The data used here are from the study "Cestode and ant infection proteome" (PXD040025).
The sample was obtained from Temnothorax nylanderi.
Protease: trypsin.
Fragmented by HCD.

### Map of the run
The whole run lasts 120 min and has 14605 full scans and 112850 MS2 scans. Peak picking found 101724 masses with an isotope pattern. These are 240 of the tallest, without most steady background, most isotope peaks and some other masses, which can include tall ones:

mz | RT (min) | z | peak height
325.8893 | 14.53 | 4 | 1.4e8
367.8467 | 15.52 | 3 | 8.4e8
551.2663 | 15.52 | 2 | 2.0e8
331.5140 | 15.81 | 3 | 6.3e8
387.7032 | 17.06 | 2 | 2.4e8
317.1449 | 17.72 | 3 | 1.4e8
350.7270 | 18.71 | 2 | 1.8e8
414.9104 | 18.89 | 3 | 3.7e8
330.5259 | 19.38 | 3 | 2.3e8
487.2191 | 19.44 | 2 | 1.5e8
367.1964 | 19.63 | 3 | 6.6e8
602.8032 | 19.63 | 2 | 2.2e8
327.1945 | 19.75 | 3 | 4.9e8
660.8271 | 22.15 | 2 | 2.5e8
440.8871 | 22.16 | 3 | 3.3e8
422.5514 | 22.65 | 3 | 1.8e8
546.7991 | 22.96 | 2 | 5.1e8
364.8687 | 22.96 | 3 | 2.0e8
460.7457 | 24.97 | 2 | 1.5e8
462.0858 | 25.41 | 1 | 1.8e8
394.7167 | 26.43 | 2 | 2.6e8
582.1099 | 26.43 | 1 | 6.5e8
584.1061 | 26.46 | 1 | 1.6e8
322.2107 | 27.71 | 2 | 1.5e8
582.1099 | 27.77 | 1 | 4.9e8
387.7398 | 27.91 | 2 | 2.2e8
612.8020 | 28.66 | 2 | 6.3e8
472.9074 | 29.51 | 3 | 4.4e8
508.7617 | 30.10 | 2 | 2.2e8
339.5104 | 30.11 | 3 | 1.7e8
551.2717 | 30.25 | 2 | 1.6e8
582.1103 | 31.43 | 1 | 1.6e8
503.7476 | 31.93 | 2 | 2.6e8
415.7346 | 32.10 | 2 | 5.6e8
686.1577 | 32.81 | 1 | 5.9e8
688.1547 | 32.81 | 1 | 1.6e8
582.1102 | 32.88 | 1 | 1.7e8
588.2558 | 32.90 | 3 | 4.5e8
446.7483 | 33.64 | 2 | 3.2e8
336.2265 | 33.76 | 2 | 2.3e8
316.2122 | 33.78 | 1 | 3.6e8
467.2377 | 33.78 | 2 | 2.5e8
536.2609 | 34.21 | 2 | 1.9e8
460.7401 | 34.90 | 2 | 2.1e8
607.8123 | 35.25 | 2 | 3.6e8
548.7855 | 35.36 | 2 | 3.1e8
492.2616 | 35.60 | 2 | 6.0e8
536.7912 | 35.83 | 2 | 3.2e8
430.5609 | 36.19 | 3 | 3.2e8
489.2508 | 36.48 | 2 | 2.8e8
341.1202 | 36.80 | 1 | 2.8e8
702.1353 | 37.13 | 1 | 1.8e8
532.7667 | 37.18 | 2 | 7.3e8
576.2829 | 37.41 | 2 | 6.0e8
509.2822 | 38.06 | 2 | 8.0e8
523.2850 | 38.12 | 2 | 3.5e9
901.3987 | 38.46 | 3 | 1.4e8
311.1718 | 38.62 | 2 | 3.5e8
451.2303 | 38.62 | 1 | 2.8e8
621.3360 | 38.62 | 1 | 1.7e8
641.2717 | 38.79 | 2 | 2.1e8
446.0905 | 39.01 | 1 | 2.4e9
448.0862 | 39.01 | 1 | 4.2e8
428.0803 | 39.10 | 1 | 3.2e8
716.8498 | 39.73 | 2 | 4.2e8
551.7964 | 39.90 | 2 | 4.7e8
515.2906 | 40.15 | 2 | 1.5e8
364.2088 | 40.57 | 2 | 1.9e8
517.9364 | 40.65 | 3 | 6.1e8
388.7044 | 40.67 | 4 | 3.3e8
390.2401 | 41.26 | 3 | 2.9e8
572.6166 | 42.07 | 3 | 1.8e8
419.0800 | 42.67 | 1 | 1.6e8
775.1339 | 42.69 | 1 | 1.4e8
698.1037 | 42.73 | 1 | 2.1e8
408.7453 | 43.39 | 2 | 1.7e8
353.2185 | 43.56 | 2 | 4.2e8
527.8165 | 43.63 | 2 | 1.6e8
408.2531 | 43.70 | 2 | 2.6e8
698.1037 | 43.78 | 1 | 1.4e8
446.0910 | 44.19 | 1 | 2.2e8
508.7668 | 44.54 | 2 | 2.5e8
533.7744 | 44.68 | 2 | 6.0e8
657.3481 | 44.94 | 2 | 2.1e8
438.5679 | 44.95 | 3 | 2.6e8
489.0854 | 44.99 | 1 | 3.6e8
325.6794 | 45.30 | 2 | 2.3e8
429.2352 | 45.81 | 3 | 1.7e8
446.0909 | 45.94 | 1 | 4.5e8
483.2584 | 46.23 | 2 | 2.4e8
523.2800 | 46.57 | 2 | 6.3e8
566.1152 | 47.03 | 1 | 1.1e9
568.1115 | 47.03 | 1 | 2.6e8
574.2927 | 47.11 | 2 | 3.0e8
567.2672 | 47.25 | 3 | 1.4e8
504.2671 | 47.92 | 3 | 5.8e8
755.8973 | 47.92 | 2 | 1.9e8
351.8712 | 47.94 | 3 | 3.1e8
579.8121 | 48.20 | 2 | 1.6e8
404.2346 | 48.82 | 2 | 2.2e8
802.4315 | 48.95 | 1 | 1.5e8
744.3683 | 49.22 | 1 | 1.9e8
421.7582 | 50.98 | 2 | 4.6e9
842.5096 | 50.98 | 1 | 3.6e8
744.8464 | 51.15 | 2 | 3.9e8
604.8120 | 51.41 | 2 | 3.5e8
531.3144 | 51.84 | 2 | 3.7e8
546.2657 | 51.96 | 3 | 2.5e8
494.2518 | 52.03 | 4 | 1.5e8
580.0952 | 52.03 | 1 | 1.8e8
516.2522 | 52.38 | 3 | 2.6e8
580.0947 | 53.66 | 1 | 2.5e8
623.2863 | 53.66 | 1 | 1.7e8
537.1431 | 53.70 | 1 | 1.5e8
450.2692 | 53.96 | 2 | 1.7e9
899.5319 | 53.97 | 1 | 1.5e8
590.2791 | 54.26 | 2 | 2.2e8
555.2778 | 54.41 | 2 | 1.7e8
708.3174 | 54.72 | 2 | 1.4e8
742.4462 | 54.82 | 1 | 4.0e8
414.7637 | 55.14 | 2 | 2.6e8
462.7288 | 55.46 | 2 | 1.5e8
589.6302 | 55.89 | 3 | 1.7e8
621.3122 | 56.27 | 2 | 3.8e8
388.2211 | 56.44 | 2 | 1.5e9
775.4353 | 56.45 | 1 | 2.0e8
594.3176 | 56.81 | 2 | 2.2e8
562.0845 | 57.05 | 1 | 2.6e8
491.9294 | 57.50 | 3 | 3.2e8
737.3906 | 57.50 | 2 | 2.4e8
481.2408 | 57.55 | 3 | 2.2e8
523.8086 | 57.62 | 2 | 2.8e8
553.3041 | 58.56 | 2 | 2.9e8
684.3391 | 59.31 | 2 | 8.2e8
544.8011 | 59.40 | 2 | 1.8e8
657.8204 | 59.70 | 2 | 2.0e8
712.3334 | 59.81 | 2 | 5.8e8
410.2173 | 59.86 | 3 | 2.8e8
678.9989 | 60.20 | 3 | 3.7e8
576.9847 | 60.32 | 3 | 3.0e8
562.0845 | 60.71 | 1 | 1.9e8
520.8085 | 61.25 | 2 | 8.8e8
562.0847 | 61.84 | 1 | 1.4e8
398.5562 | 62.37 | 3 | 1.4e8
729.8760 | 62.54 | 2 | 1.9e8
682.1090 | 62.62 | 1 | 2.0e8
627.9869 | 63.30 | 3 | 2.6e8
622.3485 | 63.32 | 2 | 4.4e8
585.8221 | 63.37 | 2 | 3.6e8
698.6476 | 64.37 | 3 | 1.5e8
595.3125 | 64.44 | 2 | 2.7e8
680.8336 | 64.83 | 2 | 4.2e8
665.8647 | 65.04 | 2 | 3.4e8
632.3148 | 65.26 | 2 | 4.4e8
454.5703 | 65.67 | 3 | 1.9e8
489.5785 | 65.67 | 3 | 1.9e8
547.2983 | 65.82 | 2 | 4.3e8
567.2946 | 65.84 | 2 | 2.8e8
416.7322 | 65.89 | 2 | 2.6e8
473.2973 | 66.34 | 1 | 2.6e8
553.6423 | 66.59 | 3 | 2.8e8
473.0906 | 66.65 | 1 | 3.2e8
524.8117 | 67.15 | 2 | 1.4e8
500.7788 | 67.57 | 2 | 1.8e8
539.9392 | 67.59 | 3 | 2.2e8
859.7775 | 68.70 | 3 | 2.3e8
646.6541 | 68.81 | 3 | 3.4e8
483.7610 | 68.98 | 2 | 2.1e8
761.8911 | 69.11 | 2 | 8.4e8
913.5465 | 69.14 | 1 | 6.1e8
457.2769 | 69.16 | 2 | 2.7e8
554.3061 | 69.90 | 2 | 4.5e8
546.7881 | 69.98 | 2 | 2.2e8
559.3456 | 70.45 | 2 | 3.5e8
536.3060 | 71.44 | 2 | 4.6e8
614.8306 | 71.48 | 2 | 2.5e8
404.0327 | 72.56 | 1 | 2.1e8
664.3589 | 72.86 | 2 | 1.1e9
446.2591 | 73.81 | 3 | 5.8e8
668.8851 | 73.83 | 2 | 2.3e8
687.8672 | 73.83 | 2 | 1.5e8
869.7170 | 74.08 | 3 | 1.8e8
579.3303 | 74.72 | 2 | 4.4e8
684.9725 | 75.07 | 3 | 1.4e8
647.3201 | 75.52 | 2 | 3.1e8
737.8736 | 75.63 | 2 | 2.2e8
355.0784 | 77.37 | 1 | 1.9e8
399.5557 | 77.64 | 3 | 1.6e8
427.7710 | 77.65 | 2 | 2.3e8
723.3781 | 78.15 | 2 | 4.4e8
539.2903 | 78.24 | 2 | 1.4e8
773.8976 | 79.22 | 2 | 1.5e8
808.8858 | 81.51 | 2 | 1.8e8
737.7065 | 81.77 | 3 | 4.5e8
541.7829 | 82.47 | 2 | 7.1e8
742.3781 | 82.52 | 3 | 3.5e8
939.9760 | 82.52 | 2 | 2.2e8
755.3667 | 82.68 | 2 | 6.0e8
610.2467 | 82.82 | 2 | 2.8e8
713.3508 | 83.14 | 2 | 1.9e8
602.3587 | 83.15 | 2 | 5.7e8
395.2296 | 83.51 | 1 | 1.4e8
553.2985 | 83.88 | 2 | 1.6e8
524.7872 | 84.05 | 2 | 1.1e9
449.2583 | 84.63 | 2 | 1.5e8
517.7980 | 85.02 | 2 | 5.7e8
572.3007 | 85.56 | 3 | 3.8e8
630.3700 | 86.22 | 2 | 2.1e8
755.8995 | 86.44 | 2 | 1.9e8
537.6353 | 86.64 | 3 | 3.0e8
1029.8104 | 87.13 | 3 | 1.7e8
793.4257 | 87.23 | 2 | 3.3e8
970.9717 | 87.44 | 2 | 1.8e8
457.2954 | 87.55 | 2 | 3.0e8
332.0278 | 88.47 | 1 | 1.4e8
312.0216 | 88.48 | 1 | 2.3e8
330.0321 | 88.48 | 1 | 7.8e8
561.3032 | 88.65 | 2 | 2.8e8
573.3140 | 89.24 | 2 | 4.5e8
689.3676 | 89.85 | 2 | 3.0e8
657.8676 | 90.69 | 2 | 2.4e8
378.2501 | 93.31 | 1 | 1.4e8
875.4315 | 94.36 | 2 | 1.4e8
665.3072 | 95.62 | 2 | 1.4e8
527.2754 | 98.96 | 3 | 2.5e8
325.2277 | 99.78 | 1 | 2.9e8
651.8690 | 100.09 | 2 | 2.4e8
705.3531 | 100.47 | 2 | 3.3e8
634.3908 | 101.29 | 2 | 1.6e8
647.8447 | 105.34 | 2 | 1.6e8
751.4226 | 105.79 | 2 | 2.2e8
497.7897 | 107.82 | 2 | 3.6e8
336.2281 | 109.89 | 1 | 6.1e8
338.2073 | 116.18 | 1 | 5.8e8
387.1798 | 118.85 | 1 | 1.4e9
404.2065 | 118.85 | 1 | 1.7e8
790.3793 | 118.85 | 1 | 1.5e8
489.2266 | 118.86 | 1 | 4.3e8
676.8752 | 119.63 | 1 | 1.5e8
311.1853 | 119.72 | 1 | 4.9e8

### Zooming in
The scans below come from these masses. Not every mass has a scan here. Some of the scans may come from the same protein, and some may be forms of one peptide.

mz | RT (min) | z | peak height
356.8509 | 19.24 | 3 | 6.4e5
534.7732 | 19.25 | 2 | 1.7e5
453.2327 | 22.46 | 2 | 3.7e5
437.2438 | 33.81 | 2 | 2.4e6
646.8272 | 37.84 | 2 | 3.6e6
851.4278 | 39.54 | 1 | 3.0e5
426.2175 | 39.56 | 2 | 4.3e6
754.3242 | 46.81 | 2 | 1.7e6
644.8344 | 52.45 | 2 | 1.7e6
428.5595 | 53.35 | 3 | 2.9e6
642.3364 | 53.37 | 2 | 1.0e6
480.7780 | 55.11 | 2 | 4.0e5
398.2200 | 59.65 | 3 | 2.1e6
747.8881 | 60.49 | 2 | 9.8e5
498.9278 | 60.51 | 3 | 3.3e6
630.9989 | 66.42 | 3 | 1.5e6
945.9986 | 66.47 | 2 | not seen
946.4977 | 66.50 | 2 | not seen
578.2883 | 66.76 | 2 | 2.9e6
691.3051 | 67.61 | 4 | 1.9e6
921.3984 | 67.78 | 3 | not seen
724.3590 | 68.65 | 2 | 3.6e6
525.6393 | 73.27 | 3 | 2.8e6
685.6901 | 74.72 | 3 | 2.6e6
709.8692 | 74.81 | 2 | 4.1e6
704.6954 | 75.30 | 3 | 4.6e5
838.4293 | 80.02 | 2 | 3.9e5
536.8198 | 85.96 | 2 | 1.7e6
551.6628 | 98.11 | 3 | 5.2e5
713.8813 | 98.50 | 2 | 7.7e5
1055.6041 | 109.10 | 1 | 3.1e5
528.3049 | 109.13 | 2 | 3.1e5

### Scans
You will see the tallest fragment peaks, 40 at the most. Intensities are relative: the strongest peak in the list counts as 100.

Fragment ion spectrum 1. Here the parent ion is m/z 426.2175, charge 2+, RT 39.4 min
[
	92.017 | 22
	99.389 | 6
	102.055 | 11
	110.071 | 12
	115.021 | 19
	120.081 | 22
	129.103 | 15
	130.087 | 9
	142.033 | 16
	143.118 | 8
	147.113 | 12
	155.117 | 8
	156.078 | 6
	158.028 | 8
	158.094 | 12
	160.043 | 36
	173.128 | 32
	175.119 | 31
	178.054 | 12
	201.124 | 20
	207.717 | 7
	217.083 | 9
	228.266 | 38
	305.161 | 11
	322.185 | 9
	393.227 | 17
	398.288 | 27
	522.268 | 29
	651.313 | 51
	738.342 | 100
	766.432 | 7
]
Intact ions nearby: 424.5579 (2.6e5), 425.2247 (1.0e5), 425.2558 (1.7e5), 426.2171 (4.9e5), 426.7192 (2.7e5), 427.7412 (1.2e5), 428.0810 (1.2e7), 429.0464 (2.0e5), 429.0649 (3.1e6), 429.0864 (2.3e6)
Call: LSEEAFR [almost certain]
Matched peaks: 738.342: y6+, 651.313: y5+, 173.128: a2+, 175.119: y1+, 522.268: y4+, 120.081: immonium F, 201.124: b2+, 393.227: y3+, 158.094: y1-NH3+, 102.055: immonium E, 305.161: y2-NH3+, 217.083: internal-SE, 322.185: y2+

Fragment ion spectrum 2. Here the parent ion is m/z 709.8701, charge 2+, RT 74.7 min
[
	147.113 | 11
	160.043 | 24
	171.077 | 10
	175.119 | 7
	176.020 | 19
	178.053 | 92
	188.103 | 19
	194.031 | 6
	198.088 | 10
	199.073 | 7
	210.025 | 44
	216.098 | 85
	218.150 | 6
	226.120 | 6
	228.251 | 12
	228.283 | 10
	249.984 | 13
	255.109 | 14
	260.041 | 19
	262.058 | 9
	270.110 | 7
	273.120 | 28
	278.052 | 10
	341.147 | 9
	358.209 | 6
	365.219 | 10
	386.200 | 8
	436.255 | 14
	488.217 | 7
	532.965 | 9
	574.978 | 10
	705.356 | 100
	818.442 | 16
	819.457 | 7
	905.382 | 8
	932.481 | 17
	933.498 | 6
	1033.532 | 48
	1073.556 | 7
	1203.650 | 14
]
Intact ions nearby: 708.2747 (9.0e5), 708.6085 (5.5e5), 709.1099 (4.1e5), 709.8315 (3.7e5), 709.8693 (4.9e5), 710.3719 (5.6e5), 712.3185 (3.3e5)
Call: NTGITNLPGDAFAK [almost certain]
Matched peaks: 705.356: y7+, 216.098: b2+, 1033.532: y10+, 273.120: b3+, 188.103: a2+, 932.481: y9+, 818.442: y8+, 436.255: y4+, 255.109: b3-H2O+, 1203.650: y12+, 147.113: y1+, 198.088: b2-H2O+, 365.219: y3+, 341.147: internal-PGDA, 386.200: b4+, 199.073: b2-NH3+, 270.110: internal-PGD, 488.217: internal-PGDAF, 218.150: y2+, 358.209: a4+

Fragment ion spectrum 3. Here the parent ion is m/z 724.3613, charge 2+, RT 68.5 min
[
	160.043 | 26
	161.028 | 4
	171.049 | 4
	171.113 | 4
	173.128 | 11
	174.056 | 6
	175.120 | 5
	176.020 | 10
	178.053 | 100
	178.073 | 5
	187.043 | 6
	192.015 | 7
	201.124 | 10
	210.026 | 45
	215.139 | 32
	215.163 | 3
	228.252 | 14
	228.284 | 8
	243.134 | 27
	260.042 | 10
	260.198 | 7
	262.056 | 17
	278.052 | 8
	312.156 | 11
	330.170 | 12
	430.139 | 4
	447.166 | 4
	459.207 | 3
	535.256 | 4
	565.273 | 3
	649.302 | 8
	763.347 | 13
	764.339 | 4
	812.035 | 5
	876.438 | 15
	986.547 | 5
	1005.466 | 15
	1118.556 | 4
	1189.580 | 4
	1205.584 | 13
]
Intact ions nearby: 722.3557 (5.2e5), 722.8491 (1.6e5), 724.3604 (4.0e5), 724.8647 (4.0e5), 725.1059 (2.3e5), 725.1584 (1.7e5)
Call: LESLELNNC[Carbamidomethyl]DLK [almost certain]
Matched peaks: 215.139: a2+, 243.134: b2+, 876.438: y7+, 1005.466: y8+, 1205.584: y10+, 763.347: y6+, 330.170: b3+, 312.156: b3-H2O+, 649.302: y5+, 260.198: y2+, 1118.556: y9+, 535.256: y4+, 459.207: internal-ESLE

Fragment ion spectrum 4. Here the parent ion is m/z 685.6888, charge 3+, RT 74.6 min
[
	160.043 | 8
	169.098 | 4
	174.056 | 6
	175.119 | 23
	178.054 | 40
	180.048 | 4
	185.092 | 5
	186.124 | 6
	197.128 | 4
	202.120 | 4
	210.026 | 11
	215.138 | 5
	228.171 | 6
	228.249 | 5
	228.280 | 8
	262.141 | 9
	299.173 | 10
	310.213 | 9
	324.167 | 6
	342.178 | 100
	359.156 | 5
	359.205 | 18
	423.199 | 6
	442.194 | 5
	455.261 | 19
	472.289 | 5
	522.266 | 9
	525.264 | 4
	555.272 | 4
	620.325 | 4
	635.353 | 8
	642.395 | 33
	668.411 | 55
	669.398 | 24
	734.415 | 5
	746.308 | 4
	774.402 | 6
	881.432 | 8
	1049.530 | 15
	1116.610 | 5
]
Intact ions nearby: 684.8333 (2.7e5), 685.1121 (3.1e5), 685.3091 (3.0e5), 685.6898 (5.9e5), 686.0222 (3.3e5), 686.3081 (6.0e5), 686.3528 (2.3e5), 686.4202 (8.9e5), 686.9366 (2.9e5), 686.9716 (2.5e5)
Call: GDLHVLVGSQPANFETGSVK [highly likely]
Matched peaks: 1049.530: y10+, 522.266: b5+, 881.432: y8+, 635.353: b6+, 228.171: y2-H2O+, 423.199: b4+, 734.415: b7+, 525.264: y10++, 620.325: y6+

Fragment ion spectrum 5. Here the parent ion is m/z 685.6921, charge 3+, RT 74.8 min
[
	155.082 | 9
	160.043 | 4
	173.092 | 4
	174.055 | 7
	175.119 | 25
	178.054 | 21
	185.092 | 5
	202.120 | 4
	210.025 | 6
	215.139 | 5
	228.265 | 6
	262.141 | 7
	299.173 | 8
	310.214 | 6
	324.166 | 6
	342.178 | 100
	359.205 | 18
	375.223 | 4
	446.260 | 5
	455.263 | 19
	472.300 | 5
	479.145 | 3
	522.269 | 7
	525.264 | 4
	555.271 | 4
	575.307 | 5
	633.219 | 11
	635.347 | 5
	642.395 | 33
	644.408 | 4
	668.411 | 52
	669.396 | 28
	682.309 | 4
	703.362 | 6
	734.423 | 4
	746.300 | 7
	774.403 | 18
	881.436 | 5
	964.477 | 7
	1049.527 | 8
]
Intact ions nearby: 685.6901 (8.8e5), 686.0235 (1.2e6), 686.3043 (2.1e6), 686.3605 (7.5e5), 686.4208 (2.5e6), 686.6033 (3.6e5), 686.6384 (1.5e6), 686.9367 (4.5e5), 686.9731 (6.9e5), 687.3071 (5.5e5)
Same precursor as scan 4 and at about the same time. Shared peaks include that scan's b5+, b6+, b7+, y8+, y10+ and y10++.
Call: GDLHVLVGSQPANFETGSVK [highly likely]
Matched peaks: 1049.527: y10+, 522.269: b5+, 635.347: b6+, 881.436: y8+, 734.423: b7+, 525.264: y10++

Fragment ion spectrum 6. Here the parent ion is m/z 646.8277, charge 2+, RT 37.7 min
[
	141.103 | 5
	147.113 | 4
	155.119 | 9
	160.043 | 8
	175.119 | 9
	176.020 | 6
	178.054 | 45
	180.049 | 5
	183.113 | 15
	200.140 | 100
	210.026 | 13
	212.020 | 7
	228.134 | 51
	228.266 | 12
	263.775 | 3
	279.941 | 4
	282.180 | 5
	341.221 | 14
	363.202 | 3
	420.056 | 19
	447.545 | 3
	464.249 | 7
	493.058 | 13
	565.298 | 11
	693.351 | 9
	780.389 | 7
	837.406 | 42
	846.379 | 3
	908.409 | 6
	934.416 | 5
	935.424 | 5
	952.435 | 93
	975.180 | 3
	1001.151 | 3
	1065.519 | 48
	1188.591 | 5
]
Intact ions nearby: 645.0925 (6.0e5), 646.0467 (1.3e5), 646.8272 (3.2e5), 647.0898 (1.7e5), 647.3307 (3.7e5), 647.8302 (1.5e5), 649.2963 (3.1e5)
Call: NLIDGSQTTTSR [almost certain]
Matched peaks: 200.140: a2+, 952.435: y9+, 228.134: b2+, 1065.519: y10+, 837.406: y8+, 341.221: b3+, 565.298: y5+, 175.119: y1+, 693.351: y6+, 780.389: y7+, 464.249: y4+, 935.424: y9-NH3+, 934.416: y9-H2O+, 363.202: y3+

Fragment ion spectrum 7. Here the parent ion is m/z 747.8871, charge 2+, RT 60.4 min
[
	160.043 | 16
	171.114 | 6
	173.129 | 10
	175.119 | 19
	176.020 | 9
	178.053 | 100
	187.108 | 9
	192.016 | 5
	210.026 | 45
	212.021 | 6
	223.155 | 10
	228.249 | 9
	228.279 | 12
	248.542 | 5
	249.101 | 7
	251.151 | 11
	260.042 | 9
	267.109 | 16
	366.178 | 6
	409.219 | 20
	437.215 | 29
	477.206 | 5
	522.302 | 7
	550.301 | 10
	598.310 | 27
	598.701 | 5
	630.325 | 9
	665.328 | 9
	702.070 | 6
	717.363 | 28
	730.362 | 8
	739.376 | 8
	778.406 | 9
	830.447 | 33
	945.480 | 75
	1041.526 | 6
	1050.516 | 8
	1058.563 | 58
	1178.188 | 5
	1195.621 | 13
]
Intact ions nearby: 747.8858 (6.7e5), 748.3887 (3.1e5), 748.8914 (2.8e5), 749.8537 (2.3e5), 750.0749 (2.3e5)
Call: GLEHLDLSNNNLR [almost certain]
Matched peaks: 945.480: y8+, 1058.563: y9+, 830.447: y7+, 437.215: b4+, 717.363: y6+, 598.310: y10++, 409.219: a4+, 175.119: y1+, 267.109: internal-EH, 1195.621: y10+, 251.151: internal-HL, 550.301: b5+, 223.155: internal-HL-CO, 630.325: y5+, 665.328: b6+, 778.406: b7+, 739.376: p-NH3++, 249.101: internal-EH-H2O, 522.302: a5+, 171.114: b2+, 366.178: internal-HLD, 1041.526: y9-NH3+

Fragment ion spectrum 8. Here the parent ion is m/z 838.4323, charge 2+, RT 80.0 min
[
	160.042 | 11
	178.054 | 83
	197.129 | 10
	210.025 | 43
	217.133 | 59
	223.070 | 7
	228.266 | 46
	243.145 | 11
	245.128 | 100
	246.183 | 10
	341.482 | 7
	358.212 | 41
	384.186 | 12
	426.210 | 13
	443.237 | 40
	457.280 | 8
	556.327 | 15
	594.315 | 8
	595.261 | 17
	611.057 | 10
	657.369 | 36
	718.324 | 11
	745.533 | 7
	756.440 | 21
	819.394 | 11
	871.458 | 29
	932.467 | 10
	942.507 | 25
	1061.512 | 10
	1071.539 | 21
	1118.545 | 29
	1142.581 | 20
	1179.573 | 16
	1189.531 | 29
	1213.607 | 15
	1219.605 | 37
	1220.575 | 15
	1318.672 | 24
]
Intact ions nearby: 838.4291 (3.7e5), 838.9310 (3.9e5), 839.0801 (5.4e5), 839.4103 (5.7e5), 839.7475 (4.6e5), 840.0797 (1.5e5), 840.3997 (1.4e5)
Call: PFIVTGELTNENDVK [almost certain]
Matched peaks: 245.128: b2+, 217.133: a2+, 358.212: b3+, 1118.545: y10+, 1318.672: y12+, 718.324: y6+, 819.394: y7+, 246.183: y2+, 932.467: y8+, 1061.512: y9+, 457.280: b4+

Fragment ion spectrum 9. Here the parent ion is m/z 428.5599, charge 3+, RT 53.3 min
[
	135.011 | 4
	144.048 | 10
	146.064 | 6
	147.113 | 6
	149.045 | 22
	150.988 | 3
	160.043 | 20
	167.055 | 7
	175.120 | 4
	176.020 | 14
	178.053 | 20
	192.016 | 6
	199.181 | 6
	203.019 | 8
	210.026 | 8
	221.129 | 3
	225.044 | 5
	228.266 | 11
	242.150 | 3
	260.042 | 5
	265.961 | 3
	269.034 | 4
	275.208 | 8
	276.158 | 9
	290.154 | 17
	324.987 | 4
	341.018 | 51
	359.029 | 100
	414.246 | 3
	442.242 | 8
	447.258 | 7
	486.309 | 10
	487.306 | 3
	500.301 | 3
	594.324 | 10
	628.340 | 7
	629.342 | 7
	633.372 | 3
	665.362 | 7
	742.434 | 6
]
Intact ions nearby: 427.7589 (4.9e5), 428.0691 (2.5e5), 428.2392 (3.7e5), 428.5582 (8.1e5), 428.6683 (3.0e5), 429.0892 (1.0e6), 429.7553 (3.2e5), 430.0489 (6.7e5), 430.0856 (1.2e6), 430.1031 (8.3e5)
Call: LQETFAFGDKK [highly likely]
Matched peaks: 594.324: y5+, 275.208: y2+, 447.258: y4+, 665.362: y6+, 147.113: y1+, 242.150: b2+

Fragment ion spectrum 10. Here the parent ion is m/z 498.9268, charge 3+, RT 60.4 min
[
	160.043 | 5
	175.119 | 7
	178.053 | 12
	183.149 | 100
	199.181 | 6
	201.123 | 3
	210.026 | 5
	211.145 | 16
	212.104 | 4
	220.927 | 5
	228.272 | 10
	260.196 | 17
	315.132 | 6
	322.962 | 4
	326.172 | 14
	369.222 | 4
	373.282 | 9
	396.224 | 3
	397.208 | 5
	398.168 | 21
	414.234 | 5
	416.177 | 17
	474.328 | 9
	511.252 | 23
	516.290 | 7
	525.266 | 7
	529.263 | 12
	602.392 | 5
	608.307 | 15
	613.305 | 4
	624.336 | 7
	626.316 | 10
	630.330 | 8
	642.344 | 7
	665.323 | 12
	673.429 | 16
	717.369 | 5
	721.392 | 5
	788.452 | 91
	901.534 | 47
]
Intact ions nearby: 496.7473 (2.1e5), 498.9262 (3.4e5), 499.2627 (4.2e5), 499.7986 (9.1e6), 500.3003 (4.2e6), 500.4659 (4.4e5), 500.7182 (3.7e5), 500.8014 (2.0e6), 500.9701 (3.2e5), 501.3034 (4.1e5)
The same neutral mass as scan 7, at another charge and at about the same time. Recurring here: scan 7's b6+, y1+, y5+ and y6+.
Call: GLEHLDLSNNNLR [highly likely]
Matched peaks: 665.323: b6+, 630.330: y5+, 175.119: y1+, 516.290: y4+, 717.369: y6+, 613.305: y5-NH3+

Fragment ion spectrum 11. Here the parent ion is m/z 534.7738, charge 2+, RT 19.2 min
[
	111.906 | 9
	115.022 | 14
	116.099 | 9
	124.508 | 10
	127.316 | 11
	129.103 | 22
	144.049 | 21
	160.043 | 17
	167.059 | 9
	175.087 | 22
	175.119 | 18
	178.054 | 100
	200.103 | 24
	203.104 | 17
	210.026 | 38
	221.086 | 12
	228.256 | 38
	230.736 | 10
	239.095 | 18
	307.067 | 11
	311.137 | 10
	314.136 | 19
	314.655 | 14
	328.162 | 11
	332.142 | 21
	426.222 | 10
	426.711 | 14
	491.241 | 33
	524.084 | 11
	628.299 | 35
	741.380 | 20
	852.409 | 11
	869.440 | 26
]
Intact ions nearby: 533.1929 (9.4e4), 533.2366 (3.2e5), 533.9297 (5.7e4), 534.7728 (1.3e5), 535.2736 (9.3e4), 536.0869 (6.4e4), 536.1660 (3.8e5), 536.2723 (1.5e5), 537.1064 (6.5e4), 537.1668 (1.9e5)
Call: AQQLHGVC[Carbamidomethyl]R [almost certain]
Matched peaks: 628.299: y5+, 491.241: y4+, 869.440: y7+, 200.103: b2+, 741.380: y6+, 175.119: y1+, 426.711: y7-NH3++, 314.655: y5++, 852.409: y7-NH3+, 328.162: b3+, 311.137: b3-NH3+

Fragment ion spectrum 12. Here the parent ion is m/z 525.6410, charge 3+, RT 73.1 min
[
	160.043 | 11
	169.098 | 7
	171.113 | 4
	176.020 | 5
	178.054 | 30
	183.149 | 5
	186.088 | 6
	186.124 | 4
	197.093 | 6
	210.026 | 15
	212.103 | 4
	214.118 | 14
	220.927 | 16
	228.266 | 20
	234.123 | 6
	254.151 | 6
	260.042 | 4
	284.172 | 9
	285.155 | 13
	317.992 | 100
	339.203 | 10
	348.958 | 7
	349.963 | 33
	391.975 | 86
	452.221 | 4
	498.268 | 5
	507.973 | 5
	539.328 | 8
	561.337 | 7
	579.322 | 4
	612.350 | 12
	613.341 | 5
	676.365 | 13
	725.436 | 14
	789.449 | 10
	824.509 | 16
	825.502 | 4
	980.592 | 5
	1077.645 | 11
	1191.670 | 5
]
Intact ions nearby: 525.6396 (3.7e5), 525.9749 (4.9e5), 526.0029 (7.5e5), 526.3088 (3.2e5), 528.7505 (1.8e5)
Call: VNAVNPGVVITNLHK [almost certain]
Matched peaks: 824.509: y7+, 214.118: b2+, 725.436: y6+, 285.155: b3+, 612.350: y5+, 1077.645: y10+, 284.172: y2+, 539.328: y10++, 254.151: internal-PGV, 197.093: b2-NH3+, 498.268: b5+, 1191.670: y11+, 980.592: y9+, 186.124: a2+

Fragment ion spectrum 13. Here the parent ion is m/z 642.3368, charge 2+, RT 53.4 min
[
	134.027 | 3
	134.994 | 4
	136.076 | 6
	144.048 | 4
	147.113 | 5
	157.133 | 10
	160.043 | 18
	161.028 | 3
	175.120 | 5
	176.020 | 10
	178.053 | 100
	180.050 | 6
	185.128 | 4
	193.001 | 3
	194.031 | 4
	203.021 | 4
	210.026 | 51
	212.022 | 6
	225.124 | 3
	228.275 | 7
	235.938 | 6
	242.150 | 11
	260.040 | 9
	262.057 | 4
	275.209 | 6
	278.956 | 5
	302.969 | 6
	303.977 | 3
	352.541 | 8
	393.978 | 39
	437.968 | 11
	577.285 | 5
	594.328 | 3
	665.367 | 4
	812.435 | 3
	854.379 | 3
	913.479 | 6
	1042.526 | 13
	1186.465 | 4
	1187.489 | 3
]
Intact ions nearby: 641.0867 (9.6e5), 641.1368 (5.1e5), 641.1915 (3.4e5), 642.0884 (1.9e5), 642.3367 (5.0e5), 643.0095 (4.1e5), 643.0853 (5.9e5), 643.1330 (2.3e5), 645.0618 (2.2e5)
The same neutral mass as scan 9, in a different charge state and at about the same time. The peaks in common include that scan's b2+, y1+, y2+, y5+ and y6+.
Call: LQETFAFGDKK [highly likely]
Matched peaks: 1042.526: y9+, 242.150: b2+, 913.479: y8+, 275.209: y2+, 147.113: y1+, 577.285: y10-NH3++, 665.367: y6+, 594.328: y5+, 225.124: b2-NH3+, 812.435: y7+

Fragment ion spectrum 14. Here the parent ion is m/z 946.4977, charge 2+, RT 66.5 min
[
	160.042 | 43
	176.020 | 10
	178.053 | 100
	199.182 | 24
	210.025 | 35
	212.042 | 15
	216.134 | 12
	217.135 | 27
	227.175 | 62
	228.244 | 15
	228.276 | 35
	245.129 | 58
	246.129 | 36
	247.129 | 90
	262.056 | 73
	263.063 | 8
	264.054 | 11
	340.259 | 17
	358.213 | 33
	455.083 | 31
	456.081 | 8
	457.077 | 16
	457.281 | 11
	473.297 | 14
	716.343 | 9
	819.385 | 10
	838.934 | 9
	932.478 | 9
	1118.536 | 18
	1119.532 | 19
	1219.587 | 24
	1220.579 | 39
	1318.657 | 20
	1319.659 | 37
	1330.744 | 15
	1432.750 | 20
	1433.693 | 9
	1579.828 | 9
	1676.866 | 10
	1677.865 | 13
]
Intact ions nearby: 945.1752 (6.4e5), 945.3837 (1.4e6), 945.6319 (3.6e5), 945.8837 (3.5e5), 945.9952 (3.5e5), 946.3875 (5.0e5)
Call: SKPFIVTGELTNENDVK at M+1 [highly likely]
Matched peaks: 1319.659: y12+ isotope, 1219.587: y11+, 1318.657: y12+, 1119.532: y10+ isotope, 1118.536: y10+, 216.134: b2+, 819.385: y7+, 932.478: y8+

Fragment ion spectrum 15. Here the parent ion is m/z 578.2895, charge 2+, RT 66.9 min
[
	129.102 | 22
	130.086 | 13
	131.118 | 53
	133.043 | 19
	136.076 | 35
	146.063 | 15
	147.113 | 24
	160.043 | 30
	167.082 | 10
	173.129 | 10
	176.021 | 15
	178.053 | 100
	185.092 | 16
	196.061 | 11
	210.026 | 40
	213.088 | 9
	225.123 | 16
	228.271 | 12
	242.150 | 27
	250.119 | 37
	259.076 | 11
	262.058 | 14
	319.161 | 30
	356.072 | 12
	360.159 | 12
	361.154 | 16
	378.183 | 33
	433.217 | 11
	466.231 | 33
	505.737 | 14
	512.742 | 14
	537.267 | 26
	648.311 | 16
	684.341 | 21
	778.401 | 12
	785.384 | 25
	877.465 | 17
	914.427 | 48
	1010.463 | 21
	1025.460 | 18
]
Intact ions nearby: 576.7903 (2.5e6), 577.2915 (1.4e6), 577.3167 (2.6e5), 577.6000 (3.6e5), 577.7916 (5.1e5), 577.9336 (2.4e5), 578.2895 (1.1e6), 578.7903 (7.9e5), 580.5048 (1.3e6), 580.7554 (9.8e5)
Relative to scan 9, this peptide measures about 128.09 Da lighter. Shared peaks include that scan's b2+ and y1+. Moved by the same mass: scan 9's y4+ to 319.161 (y3+ here), y5+ to 466.231 (y4+ here), y6+ to 537.267 (y5+ here).
Call: LQETFAFGDK [almost certain]
Matched peaks: 914.427: y8+, 466.231: y4+, 319.161: y3+, 242.150: b2+, 537.267: y5+, 785.384: y7+, 147.113: y1+, 129.102: y1-H2O+, 684.341: y6+, 1025.460: y9-NH3+, 225.123: b2-NH3+, 512.742: y9-H2O++, 130.086: y1-NH3+

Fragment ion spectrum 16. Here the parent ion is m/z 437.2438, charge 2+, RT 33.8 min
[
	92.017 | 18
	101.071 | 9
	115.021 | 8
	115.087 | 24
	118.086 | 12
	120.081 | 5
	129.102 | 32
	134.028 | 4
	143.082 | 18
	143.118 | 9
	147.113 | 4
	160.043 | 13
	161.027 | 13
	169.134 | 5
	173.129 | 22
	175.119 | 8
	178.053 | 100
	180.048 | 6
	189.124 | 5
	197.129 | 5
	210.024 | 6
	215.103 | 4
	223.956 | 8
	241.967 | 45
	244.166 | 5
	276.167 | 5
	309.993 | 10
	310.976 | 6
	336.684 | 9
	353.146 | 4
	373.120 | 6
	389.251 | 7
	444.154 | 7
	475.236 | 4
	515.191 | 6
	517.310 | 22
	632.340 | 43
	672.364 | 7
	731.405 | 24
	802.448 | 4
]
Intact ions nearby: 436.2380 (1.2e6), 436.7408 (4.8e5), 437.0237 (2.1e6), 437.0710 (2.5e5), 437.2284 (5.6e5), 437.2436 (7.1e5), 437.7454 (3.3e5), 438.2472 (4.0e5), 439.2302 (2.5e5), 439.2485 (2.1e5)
Call: AAVDQLTR [almost certain]
Matched peaks: 632.340: y5+, 731.405: y6+, 115.087: a2+, 517.310: y4+, 143.082: b2+, 101.071: immonium Q, 175.119: y1+, 389.251: y3+, 276.167: y2+, 802.448: y7+

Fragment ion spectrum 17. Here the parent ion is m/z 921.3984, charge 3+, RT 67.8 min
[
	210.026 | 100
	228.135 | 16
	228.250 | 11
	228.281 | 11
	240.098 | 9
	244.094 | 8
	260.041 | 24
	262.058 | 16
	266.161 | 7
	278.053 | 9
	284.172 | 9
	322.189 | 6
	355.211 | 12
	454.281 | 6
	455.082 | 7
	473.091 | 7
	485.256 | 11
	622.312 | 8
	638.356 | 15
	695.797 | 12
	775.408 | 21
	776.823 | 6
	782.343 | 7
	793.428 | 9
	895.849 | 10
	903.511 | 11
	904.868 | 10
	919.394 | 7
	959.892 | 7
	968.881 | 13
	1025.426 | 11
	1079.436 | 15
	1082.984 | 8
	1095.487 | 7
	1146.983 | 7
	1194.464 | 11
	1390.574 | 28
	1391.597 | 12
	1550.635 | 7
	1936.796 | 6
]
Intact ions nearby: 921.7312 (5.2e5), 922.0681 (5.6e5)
Call: LNNEELLEQEC[Carbamidomethyl]PVDC[Carbamidomethyl]HC[Carbamidomethyl]HYFR [almost certain]
Matched peaks: 1390.574: y10+, 228.135: b2+, 1079.436: y7+, 968.881: y14++, 695.797: y10++, 1025.426: y15++, 1194.464: y8+, 485.256: y3+, 895.849: y13-NH3++, 622.312: y4+, 782.343: y5+, 322.189: y2+

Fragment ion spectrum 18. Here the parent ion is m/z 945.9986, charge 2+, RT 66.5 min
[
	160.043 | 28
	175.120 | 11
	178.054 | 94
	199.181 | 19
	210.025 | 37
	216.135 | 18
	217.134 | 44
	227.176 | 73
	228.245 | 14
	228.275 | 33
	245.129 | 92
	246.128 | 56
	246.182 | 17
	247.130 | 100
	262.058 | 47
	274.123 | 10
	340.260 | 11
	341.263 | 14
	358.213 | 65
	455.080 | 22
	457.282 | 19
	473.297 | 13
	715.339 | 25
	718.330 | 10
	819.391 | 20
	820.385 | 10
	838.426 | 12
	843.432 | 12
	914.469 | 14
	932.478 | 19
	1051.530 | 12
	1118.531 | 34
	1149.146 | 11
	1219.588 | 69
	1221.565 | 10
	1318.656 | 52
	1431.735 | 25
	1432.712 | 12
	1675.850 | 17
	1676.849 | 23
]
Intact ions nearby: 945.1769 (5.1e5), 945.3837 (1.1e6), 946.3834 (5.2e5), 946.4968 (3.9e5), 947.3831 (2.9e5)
Against scan 8, this peptide measures about 215.13 Da heavier. The peaks in common include that scan's y2+, y6+, y7+, y8+, y10+ and y12+.
Call: SKPFIVTGELTNENDVK [almost certain]
Matched peaks: 1219.588: y11+, 358.213: internal-PFI, 1318.656: y12+, 1118.531: y10+, 1431.735: y13+, 1676.849: y15+ isotope, 819.391: y7+, 457.282: internal-PFIV, 932.478: y8+, 216.135: b2+, 1675.850: y15+, 246.182: y2+, 914.469: y8-H2O+, 838.426: y15++, 718.330: y6+

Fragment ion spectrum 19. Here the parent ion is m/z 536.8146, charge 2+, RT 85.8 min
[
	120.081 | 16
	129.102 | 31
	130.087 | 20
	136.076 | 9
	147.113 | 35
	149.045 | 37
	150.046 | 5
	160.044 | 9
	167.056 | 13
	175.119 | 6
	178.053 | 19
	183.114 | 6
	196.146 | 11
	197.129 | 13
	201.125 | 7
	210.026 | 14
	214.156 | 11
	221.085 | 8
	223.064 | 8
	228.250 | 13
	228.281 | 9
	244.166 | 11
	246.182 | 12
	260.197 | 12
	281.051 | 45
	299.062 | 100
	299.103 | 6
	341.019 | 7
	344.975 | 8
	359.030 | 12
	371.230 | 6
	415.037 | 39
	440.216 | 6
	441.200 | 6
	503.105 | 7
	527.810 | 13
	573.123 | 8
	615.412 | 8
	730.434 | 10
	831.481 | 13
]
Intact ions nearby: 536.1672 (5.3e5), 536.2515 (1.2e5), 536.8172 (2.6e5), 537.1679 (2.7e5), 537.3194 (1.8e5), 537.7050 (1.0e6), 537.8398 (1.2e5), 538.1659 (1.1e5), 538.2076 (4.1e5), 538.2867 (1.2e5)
Call: QLTDIIELK [almost certain]
Matched peaks: 147.113: y1+, 129.102: y1-H2O+, 130.087: y1-NH3+, 527.810: p-H2O++, 831.481: y7+, 260.197: y2+, 214.156: a2+, 730.434: y6+, 615.412: y5+, 440.216: b4-H2O+, 441.200: b4-NH3+, 371.230: y3-H2O+

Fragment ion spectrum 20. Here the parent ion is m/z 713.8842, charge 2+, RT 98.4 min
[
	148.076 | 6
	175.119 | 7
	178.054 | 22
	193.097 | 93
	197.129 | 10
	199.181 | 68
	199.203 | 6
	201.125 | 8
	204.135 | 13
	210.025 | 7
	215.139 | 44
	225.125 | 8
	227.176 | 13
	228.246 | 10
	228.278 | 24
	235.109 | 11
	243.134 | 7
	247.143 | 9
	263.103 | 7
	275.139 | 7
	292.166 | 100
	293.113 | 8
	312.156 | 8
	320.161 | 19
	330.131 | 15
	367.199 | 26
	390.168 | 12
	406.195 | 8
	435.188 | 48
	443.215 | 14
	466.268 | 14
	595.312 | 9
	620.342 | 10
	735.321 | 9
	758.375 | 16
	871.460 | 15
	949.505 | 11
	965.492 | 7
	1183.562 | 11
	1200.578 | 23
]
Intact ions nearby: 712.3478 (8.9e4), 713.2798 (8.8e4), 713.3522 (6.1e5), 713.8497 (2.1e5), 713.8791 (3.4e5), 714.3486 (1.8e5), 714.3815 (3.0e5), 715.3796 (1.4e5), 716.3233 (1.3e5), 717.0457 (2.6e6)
Call: LIDDVLYEVYGK [highly likely]
Matched peaks: 199.181: a2+, 367.199: y3+, 1200.578: y10+, 320.161: internal-VYG, 758.375: y6+, 871.460: y7+, 330.131: internal-DDV, 443.215: internal-IDDV, 466.268: y4+, 204.135: y2+, 227.176: b2+, 1183.562: y10-NH3+, 595.312: y5+

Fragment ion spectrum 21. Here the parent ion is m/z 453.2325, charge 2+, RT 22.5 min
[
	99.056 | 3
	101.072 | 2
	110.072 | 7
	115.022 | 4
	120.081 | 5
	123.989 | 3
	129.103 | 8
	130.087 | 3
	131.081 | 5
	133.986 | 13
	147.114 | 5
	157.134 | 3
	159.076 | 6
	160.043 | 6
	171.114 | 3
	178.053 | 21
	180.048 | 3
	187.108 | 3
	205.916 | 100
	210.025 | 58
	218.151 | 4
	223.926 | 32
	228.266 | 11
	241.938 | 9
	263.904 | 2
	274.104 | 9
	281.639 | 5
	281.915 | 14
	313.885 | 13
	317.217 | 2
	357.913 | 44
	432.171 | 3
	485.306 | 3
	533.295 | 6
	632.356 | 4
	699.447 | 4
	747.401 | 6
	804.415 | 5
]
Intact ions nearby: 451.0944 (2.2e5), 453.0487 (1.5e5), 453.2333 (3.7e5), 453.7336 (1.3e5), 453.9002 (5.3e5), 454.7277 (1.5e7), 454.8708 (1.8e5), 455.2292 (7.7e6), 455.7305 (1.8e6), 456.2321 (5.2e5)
Call: TGDVSEVAK [highly likely]
Matched peaks: 274.104: b3+, 129.103: y1-H2O+, 533.295: y5+, 159.076: b2+, 747.401: y7+, 147.114: y1+, 131.081: a2+, 804.415: y8+, 218.151: y2+, 632.356: y6+, 130.087: y1-NH3+, 317.217: y3+

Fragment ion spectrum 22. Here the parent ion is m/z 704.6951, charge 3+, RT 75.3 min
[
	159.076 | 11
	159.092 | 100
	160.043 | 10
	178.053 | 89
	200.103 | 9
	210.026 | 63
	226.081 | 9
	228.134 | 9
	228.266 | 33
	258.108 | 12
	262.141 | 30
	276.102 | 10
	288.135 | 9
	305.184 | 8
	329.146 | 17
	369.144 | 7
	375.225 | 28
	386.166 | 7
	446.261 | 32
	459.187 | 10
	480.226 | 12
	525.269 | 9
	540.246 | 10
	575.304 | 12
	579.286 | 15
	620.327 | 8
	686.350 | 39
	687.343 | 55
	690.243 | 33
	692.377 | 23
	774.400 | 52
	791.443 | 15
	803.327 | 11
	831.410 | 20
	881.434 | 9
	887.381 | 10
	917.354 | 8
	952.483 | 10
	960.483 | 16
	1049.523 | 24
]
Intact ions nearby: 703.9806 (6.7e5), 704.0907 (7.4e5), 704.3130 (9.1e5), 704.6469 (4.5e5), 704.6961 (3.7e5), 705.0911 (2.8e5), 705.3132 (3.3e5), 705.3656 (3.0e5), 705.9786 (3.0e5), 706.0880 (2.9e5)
Call: GDLH[Carbamidomethyl]VLVGSQPANFETGSVK [less likely]; alternatively [Carbamidomethyl]-GDLHVLVGSQPANFETGSVK [less likely]
Localization is not certain.
Matched peaks for the leading candidate: 1049.523: y10+, 692.377: b6+, 791.443: b7+, 579.286: b5+, 480.226: b4+, 952.483: y9+, 525.269: y10++, 881.434: y8+, 620.327: y6+

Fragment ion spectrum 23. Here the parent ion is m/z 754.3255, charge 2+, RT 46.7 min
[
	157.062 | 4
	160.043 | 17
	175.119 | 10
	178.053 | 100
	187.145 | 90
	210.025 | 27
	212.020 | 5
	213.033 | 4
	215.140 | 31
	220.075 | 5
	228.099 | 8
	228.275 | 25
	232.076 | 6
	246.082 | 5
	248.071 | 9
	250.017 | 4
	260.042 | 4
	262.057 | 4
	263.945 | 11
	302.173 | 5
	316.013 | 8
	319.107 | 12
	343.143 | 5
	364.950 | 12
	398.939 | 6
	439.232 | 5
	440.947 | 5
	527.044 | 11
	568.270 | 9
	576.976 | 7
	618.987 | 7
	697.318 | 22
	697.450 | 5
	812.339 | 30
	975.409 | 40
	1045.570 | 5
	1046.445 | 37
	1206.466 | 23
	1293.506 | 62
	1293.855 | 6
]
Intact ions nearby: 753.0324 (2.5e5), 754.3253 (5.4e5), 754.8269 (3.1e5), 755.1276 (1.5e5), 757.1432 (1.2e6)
Call: TLSC[Carbamidomethyl]AYDEETYR [almost certain]
Matched peaks: 187.145: a2+, 1293.506: y10+, 975.409: y7+, 1046.445: y8+, 215.140: b2+, 812.339: y6+, 1206.466: y9+, 697.318: y5+, 319.107: internal-SC[Carbamidomethyl]A, 175.119: y1+, 568.270: y4+, 248.071: internal-SC[Carbamidomethyl], 232.076: internal-C[Carbamidomethyl]A, 220.075: internal-SC[Carbamidomethyl]-CO, 302.173: b3+, 439.232: y3+

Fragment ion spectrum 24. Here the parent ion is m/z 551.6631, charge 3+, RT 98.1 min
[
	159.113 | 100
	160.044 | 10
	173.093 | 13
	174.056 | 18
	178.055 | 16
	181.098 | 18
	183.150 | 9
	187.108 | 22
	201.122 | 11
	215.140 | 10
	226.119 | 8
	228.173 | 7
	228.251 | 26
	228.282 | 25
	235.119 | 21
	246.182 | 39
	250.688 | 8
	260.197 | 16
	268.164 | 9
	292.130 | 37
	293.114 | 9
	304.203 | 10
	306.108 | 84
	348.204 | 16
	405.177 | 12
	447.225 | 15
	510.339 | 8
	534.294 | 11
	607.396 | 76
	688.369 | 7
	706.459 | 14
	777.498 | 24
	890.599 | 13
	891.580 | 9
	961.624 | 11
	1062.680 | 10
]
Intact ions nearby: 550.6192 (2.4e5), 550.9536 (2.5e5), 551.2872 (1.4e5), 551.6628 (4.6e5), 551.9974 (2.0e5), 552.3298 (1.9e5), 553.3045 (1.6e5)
Call: SVYQLTALAVPHLIK [almost certain]
Matched peaks: 159.113: a2+, 607.396: y5+, 292.130: internal-YQ, 777.498: y7+, 187.108: b2+, 235.119: internal-PH, 260.197: y2+, 348.204: internal-PHL, 706.459: y6+, 890.599: y8+, 173.093: internal-TA, 961.624: y9+, 215.140: internal-LT, 304.203: y5++, 1062.680: y10+, 268.164: internal-AVP, 510.339: y4+

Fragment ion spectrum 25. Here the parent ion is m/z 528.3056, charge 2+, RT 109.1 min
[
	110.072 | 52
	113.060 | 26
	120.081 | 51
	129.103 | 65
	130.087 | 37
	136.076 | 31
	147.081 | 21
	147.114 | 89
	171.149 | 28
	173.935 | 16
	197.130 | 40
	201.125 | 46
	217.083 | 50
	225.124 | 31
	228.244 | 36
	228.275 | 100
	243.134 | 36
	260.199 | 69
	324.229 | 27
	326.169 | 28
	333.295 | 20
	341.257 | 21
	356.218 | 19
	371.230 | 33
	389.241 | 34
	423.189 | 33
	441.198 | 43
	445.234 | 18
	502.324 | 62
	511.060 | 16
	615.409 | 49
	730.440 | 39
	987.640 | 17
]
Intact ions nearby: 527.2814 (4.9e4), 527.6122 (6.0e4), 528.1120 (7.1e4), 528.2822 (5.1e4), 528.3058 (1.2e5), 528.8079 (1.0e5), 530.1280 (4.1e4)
Against scan 19, this peptide measures about 17.02 Da lighter. The peaks in common include scan 19's y1+, y2+, y5+ and y6+.
Call: [Gln->pyro-Glu]-QLTDIIELK [almost certain]
Matched peaks: 147.114: y1+, 260.199: y2+, 129.103: y1-H2O+, 502.324: y4+, 217.083: internal-TD, 615.409: y5+, 441.198: b4+, 197.130: a2+, 730.440: y6+, 130.087: y1-NH3+, 243.134: internal-IE, 389.241: y3+, 371.230: y3-H2O+, 423.189: b4-H2O+, 225.124: b2+, 326.169: b3+, 356.218: internal-IIE

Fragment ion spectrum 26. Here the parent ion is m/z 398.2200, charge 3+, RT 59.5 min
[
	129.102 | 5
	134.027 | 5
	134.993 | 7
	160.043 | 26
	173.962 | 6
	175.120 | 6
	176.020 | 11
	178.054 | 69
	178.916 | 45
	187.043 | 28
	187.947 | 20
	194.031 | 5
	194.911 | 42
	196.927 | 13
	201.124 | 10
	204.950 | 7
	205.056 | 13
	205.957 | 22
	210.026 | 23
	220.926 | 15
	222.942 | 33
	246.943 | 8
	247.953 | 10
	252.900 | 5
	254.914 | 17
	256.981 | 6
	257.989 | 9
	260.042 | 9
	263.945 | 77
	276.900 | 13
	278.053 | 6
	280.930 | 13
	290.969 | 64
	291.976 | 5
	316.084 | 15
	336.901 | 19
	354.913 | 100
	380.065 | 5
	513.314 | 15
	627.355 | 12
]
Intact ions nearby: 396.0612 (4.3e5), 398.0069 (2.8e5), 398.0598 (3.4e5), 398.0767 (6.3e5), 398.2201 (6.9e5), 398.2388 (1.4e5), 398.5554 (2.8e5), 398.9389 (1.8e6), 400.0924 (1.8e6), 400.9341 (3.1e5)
Call: LDLSHNPLQR [highly likely]
Matched peaks: 513.314: y4+, 627.355: y5+, 201.124: a2+, 175.120: y1+

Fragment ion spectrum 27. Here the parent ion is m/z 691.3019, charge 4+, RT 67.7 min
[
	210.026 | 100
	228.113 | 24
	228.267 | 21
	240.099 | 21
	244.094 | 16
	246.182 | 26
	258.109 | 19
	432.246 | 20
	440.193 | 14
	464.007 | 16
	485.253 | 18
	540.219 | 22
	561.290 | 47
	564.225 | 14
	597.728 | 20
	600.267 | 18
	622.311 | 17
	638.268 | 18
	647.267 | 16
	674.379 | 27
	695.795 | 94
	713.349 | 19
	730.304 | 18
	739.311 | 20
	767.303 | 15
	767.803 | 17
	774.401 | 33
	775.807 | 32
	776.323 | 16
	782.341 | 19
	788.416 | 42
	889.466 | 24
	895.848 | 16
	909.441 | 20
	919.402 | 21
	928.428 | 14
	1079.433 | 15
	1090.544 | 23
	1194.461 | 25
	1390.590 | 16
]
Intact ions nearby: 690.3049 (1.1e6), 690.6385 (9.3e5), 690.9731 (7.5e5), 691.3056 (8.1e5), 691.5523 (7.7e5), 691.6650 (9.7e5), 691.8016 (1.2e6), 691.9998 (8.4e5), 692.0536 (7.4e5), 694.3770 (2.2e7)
The same neutral mass as scan 17, in a different charge state and at about the same time. Recurring here: that scan's y3+, y4+, y5+, y7+, y8+, y10+ and y10++.
Call: LNNEELLEQEC[Carbamidomethyl]PVDC[Carbamidomethyl]HC[Carbamidomethyl]HYFR [almost certain]
Matched peaks: 695.795: y10++, 775.807: y11++, 1194.461: y8+, 540.219: y7++, 240.099: internal-EQ-H2O, 919.402: y6+, 597.728: y8++, 713.349: b6+, 258.109: internal-EQ, 782.341: y5+, 485.253: y3+, 600.267: b5+, 638.268: y9-H2O++, 767.803: y11-NH3++ isotope, 622.311: y4+, 1390.590: y10+, 895.848: y13-NH3++, 647.267: y9++, 244.094: internal-NE, 1079.433: y7+, 767.303: y11-NH3++

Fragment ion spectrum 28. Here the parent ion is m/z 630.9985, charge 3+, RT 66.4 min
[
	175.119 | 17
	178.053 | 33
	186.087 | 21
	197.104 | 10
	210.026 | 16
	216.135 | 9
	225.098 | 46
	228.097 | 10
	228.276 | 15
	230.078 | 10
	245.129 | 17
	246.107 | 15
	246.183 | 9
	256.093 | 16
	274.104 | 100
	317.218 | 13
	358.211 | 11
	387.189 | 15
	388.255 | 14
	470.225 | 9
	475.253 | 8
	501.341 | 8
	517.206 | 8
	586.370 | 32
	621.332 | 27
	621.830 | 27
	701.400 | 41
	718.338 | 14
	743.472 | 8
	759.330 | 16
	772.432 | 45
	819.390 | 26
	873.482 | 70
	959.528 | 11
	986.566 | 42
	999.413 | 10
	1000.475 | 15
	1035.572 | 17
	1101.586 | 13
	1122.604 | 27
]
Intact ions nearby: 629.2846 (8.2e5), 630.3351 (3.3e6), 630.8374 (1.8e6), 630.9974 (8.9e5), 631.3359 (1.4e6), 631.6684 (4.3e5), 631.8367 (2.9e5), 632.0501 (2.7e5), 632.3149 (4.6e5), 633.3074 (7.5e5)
Same neutral mass as scan 18, at another charge and at about the same time. Recurring here: that scan's b2+, y2+, y6+ and y7+.
Call: SKPFIVTGELTNENDVK [highly likely]
Matched peaks: 819.390: y7+, 718.338: y6+, 959.528: b9+, 246.183: y2+, 216.135: b2+, 475.253: y4+

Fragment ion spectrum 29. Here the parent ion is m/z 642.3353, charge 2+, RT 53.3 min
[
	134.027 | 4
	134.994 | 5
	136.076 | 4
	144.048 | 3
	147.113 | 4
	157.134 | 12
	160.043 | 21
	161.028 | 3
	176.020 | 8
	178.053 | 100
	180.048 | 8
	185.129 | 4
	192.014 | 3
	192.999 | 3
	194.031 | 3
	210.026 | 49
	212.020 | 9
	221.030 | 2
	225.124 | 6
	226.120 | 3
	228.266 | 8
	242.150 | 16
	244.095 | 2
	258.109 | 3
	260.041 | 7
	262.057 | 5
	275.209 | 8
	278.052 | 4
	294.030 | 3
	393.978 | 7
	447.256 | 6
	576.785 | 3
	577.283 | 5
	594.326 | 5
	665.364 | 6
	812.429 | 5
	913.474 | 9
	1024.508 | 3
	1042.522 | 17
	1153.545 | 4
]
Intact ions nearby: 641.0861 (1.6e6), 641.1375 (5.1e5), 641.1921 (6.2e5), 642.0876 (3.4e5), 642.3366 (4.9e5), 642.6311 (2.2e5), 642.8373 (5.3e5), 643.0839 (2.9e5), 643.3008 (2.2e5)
The same neutral mass as scan 9, in a different charge state and at about the same time. The peaks in common include that scan's b2+, y1+, y2+, y4+, y5+ and y6+.
Call: LQETFAFGDKK [almost certain]
Matched peaks: 1042.522: y9+, 242.150: b2+, 913.474: y8+, 275.209: y2+, 665.364: y6+, 447.256: y4+, 225.124: b2-NH3+, 577.283: y10-NH3++, 812.429: y7+, 594.326: y5+, 147.113: y1+, 1153.545: y10-NH3+, 1024.508: y9-H2O+, 576.785: y10-H2O++

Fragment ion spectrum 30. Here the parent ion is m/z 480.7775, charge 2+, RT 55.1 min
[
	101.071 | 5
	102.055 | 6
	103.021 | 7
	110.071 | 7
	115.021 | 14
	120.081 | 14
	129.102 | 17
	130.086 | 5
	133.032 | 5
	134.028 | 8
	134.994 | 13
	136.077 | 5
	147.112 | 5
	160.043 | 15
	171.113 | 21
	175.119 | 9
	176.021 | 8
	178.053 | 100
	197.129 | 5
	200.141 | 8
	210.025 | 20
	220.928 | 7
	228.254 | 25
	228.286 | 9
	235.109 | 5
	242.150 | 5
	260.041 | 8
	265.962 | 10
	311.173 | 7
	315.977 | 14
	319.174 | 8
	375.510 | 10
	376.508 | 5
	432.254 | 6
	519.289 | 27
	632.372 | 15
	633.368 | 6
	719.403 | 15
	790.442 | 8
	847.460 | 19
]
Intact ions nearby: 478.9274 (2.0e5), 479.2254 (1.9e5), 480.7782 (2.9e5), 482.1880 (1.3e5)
Call: LGASLSISGR [almost certain]
Matched peaks: 519.289: y5+, 171.113: b2+, 847.460: y9+, 632.372: y6+, 719.403: y7+, 175.119: y1+, 790.442: y8+, 319.174: y3+, 311.173: b4-H2O+, 432.254: y4+, 242.150: b3+

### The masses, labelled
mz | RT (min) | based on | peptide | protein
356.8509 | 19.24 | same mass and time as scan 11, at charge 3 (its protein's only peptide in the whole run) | AQQLHGVC[Carbamidomethyl]R | 17-beta-hydroxysteroid dehydrogenase 13-like isoform X1 (A0A6J1Q2K2) (rests on one peptide)
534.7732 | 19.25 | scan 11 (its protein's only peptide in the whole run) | AQQLHGVC[Carbamidomethyl]R | 17-beta-hydroxysteroid dehydrogenase 13-like isoform X1 (A0A6J1Q2K2) (rests on one peptide)
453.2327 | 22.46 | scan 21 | TGDVSEVAK | Tetratricopeptide repeat protein 27 (A0A4V3S9N8)
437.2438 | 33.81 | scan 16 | AAVDQLTR | Tetratricopeptide repeat protein 27 (A0A4V3S9N8)
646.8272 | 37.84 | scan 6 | NLIDGSQTTTSR | Leucine-rich repeat-containing protein 15-like (A0A6J1PXB3)
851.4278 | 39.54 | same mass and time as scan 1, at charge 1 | LSEEAFR | Leucine-rich repeat-containing protein 15-like (A0A6J1PXB3)
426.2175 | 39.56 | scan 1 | LSEEAFR | Leucine-rich repeat-containing protein 15-like (A0A6J1PXB3)
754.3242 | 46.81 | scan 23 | TLSC[Carbamidomethyl]AYDEETYR | Leucine-rich repeat-containing protein 15-like (A0A6J1PXB3)
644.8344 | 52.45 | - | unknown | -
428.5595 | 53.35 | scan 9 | LQETFAFGDKK | Translationally-controlled tumor protein homolog (A0A6J1Q414)
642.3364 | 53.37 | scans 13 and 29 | LQETFAFGDKK | Translationally-controlled tumor protein homolog (A0A6J1Q414)
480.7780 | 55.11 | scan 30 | LGASLSISGR | Tetratricopeptide repeat protein 27 (A0A4V3S9N8)
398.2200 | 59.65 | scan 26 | LDLSHNPLQR | Leucine-rich repeat-containing protein 15-like (A0A6J1PXB3)
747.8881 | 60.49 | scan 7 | GLEHLDLSNNNLR | Leucine-rich repeat-containing protein 15-like (A0A6J1PXB3)
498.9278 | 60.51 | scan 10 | GLEHLDLSNNNLR | Leucine-rich repeat-containing protein 15-like (A0A6J1PXB3)
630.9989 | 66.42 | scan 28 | SKPFIVTGELTNENDVK | Tetratricopeptide repeat protein 27 (A0A4V3S9N8)
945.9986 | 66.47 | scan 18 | SKPFIVTGELTNENDVK | Tetratricopeptide repeat protein 27 (A0A4V3S9N8)
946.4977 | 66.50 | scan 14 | SKPFIVTGELTNENDVK at M+1 | Tetratricopeptide repeat protein 27 (A0A4V3S9N8)
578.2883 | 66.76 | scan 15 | LQETFAFGDK | Translationally-controlled tumor protein homolog (A0A6J1Q414)
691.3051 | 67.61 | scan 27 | LNNEELLEQEC[Carbamidomethyl]PVDC[Carbamidomethyl]HC[Carbamidomethyl]HYFR | Leucine-rich repeat-containing protein 15-like (A0A6J1PXB3)
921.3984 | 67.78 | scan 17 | LNNEELLEQEC[Carbamidomethyl]PVDC[Carbamidomethyl]HC[Carbamidomethyl]HYFR | Leucine-rich repeat-containing protein 15-like (A0A6J1PXB3)
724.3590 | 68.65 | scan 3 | LESLELNNC[Carbamidomethyl]DLK | Leucine-rich repeat-containing protein 15-like (A0A6J1PXB3)
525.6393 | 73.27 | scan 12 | VNAVNPGVVITNLHK | Tetratricopeptide repeat protein 27 (A0A4V3S9N8)
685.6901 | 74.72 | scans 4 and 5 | GDLHVLVGSQPANFETGSVK | Leucine-rich repeat-containing protein 15-like (A0A6J1PXB3)
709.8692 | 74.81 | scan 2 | NTGITNLPGDAFAK | Leucine-rich repeat-containing protein 15-like (A0A6J1PXB3)
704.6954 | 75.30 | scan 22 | GDLH[Carbamidomethyl]VLVGSQPANFETGSVK (only a guess) | Leucine-rich repeat-containing protein 15-like (A0A6J1PXB3), if the peptide is right
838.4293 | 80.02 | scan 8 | PFIVTGELTNENDVK | Tetratricopeptide repeat protein 27 (A0A4V3S9N8)
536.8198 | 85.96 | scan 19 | QLTDIIELK | Leucine-rich repeat-containing protein 15-like (A0A6J1PXB3)
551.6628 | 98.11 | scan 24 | SVYQLTALAVPHLIK | Tetratricopeptide repeat protein 27 (A0A4V3S9N8)
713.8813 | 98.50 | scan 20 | LIDDVLYEVYGK | Translationally-controlled tumor protein homolog (A0A6J1Q414)
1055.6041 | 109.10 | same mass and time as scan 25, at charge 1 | [Gln->pyro-Glu]-QLTDIIELK | Leucine-rich repeat-containing protein 15-like (A0A6J1PXB3)
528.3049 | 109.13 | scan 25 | [Gln->pyro-Glu]-QLTDIIELK | Leucine-rich repeat-containing protein 15-like (A0A6J1PXB3)

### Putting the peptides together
- Scans 1, 2, 3, 4, 5, 6, 7, 10, 17, 19, 23, 25, 26 and 27: 10 peptides of Leucine-rich repeat-containing protein 15-like (LOC112455879, A0A6J1PXB3, Temnothorax curvispinosus). These scans cover residues 22-42, 186-195, 263-276, 320-326, 451-462, 474-482, 552-564, 605-624 and 628-651 of its 672 residues. Scan 22 may belong here too.
- Scans 8, 12, 14, 16, 18, 21, 24, 28 and 30: 7 peptides of Tetratricopeptide repeat protein 27 (DBV15_06503, A0A4V3S9N8, Temnothorax longispinosus). These scans cover residues 759-768, 783-799, 845-859, 887-894, 1186-1200 and 1225-1233 of its 1263 residues.
- Scans 9, 13, 15, 20 and 29: 3 peptides of Translationally-controlled tumor protein homolog (LOC112457847, A0A6J1Q414, Temnothorax curvispinosus). These scans cover residues 22-33 and 74-84 of its 172 residues.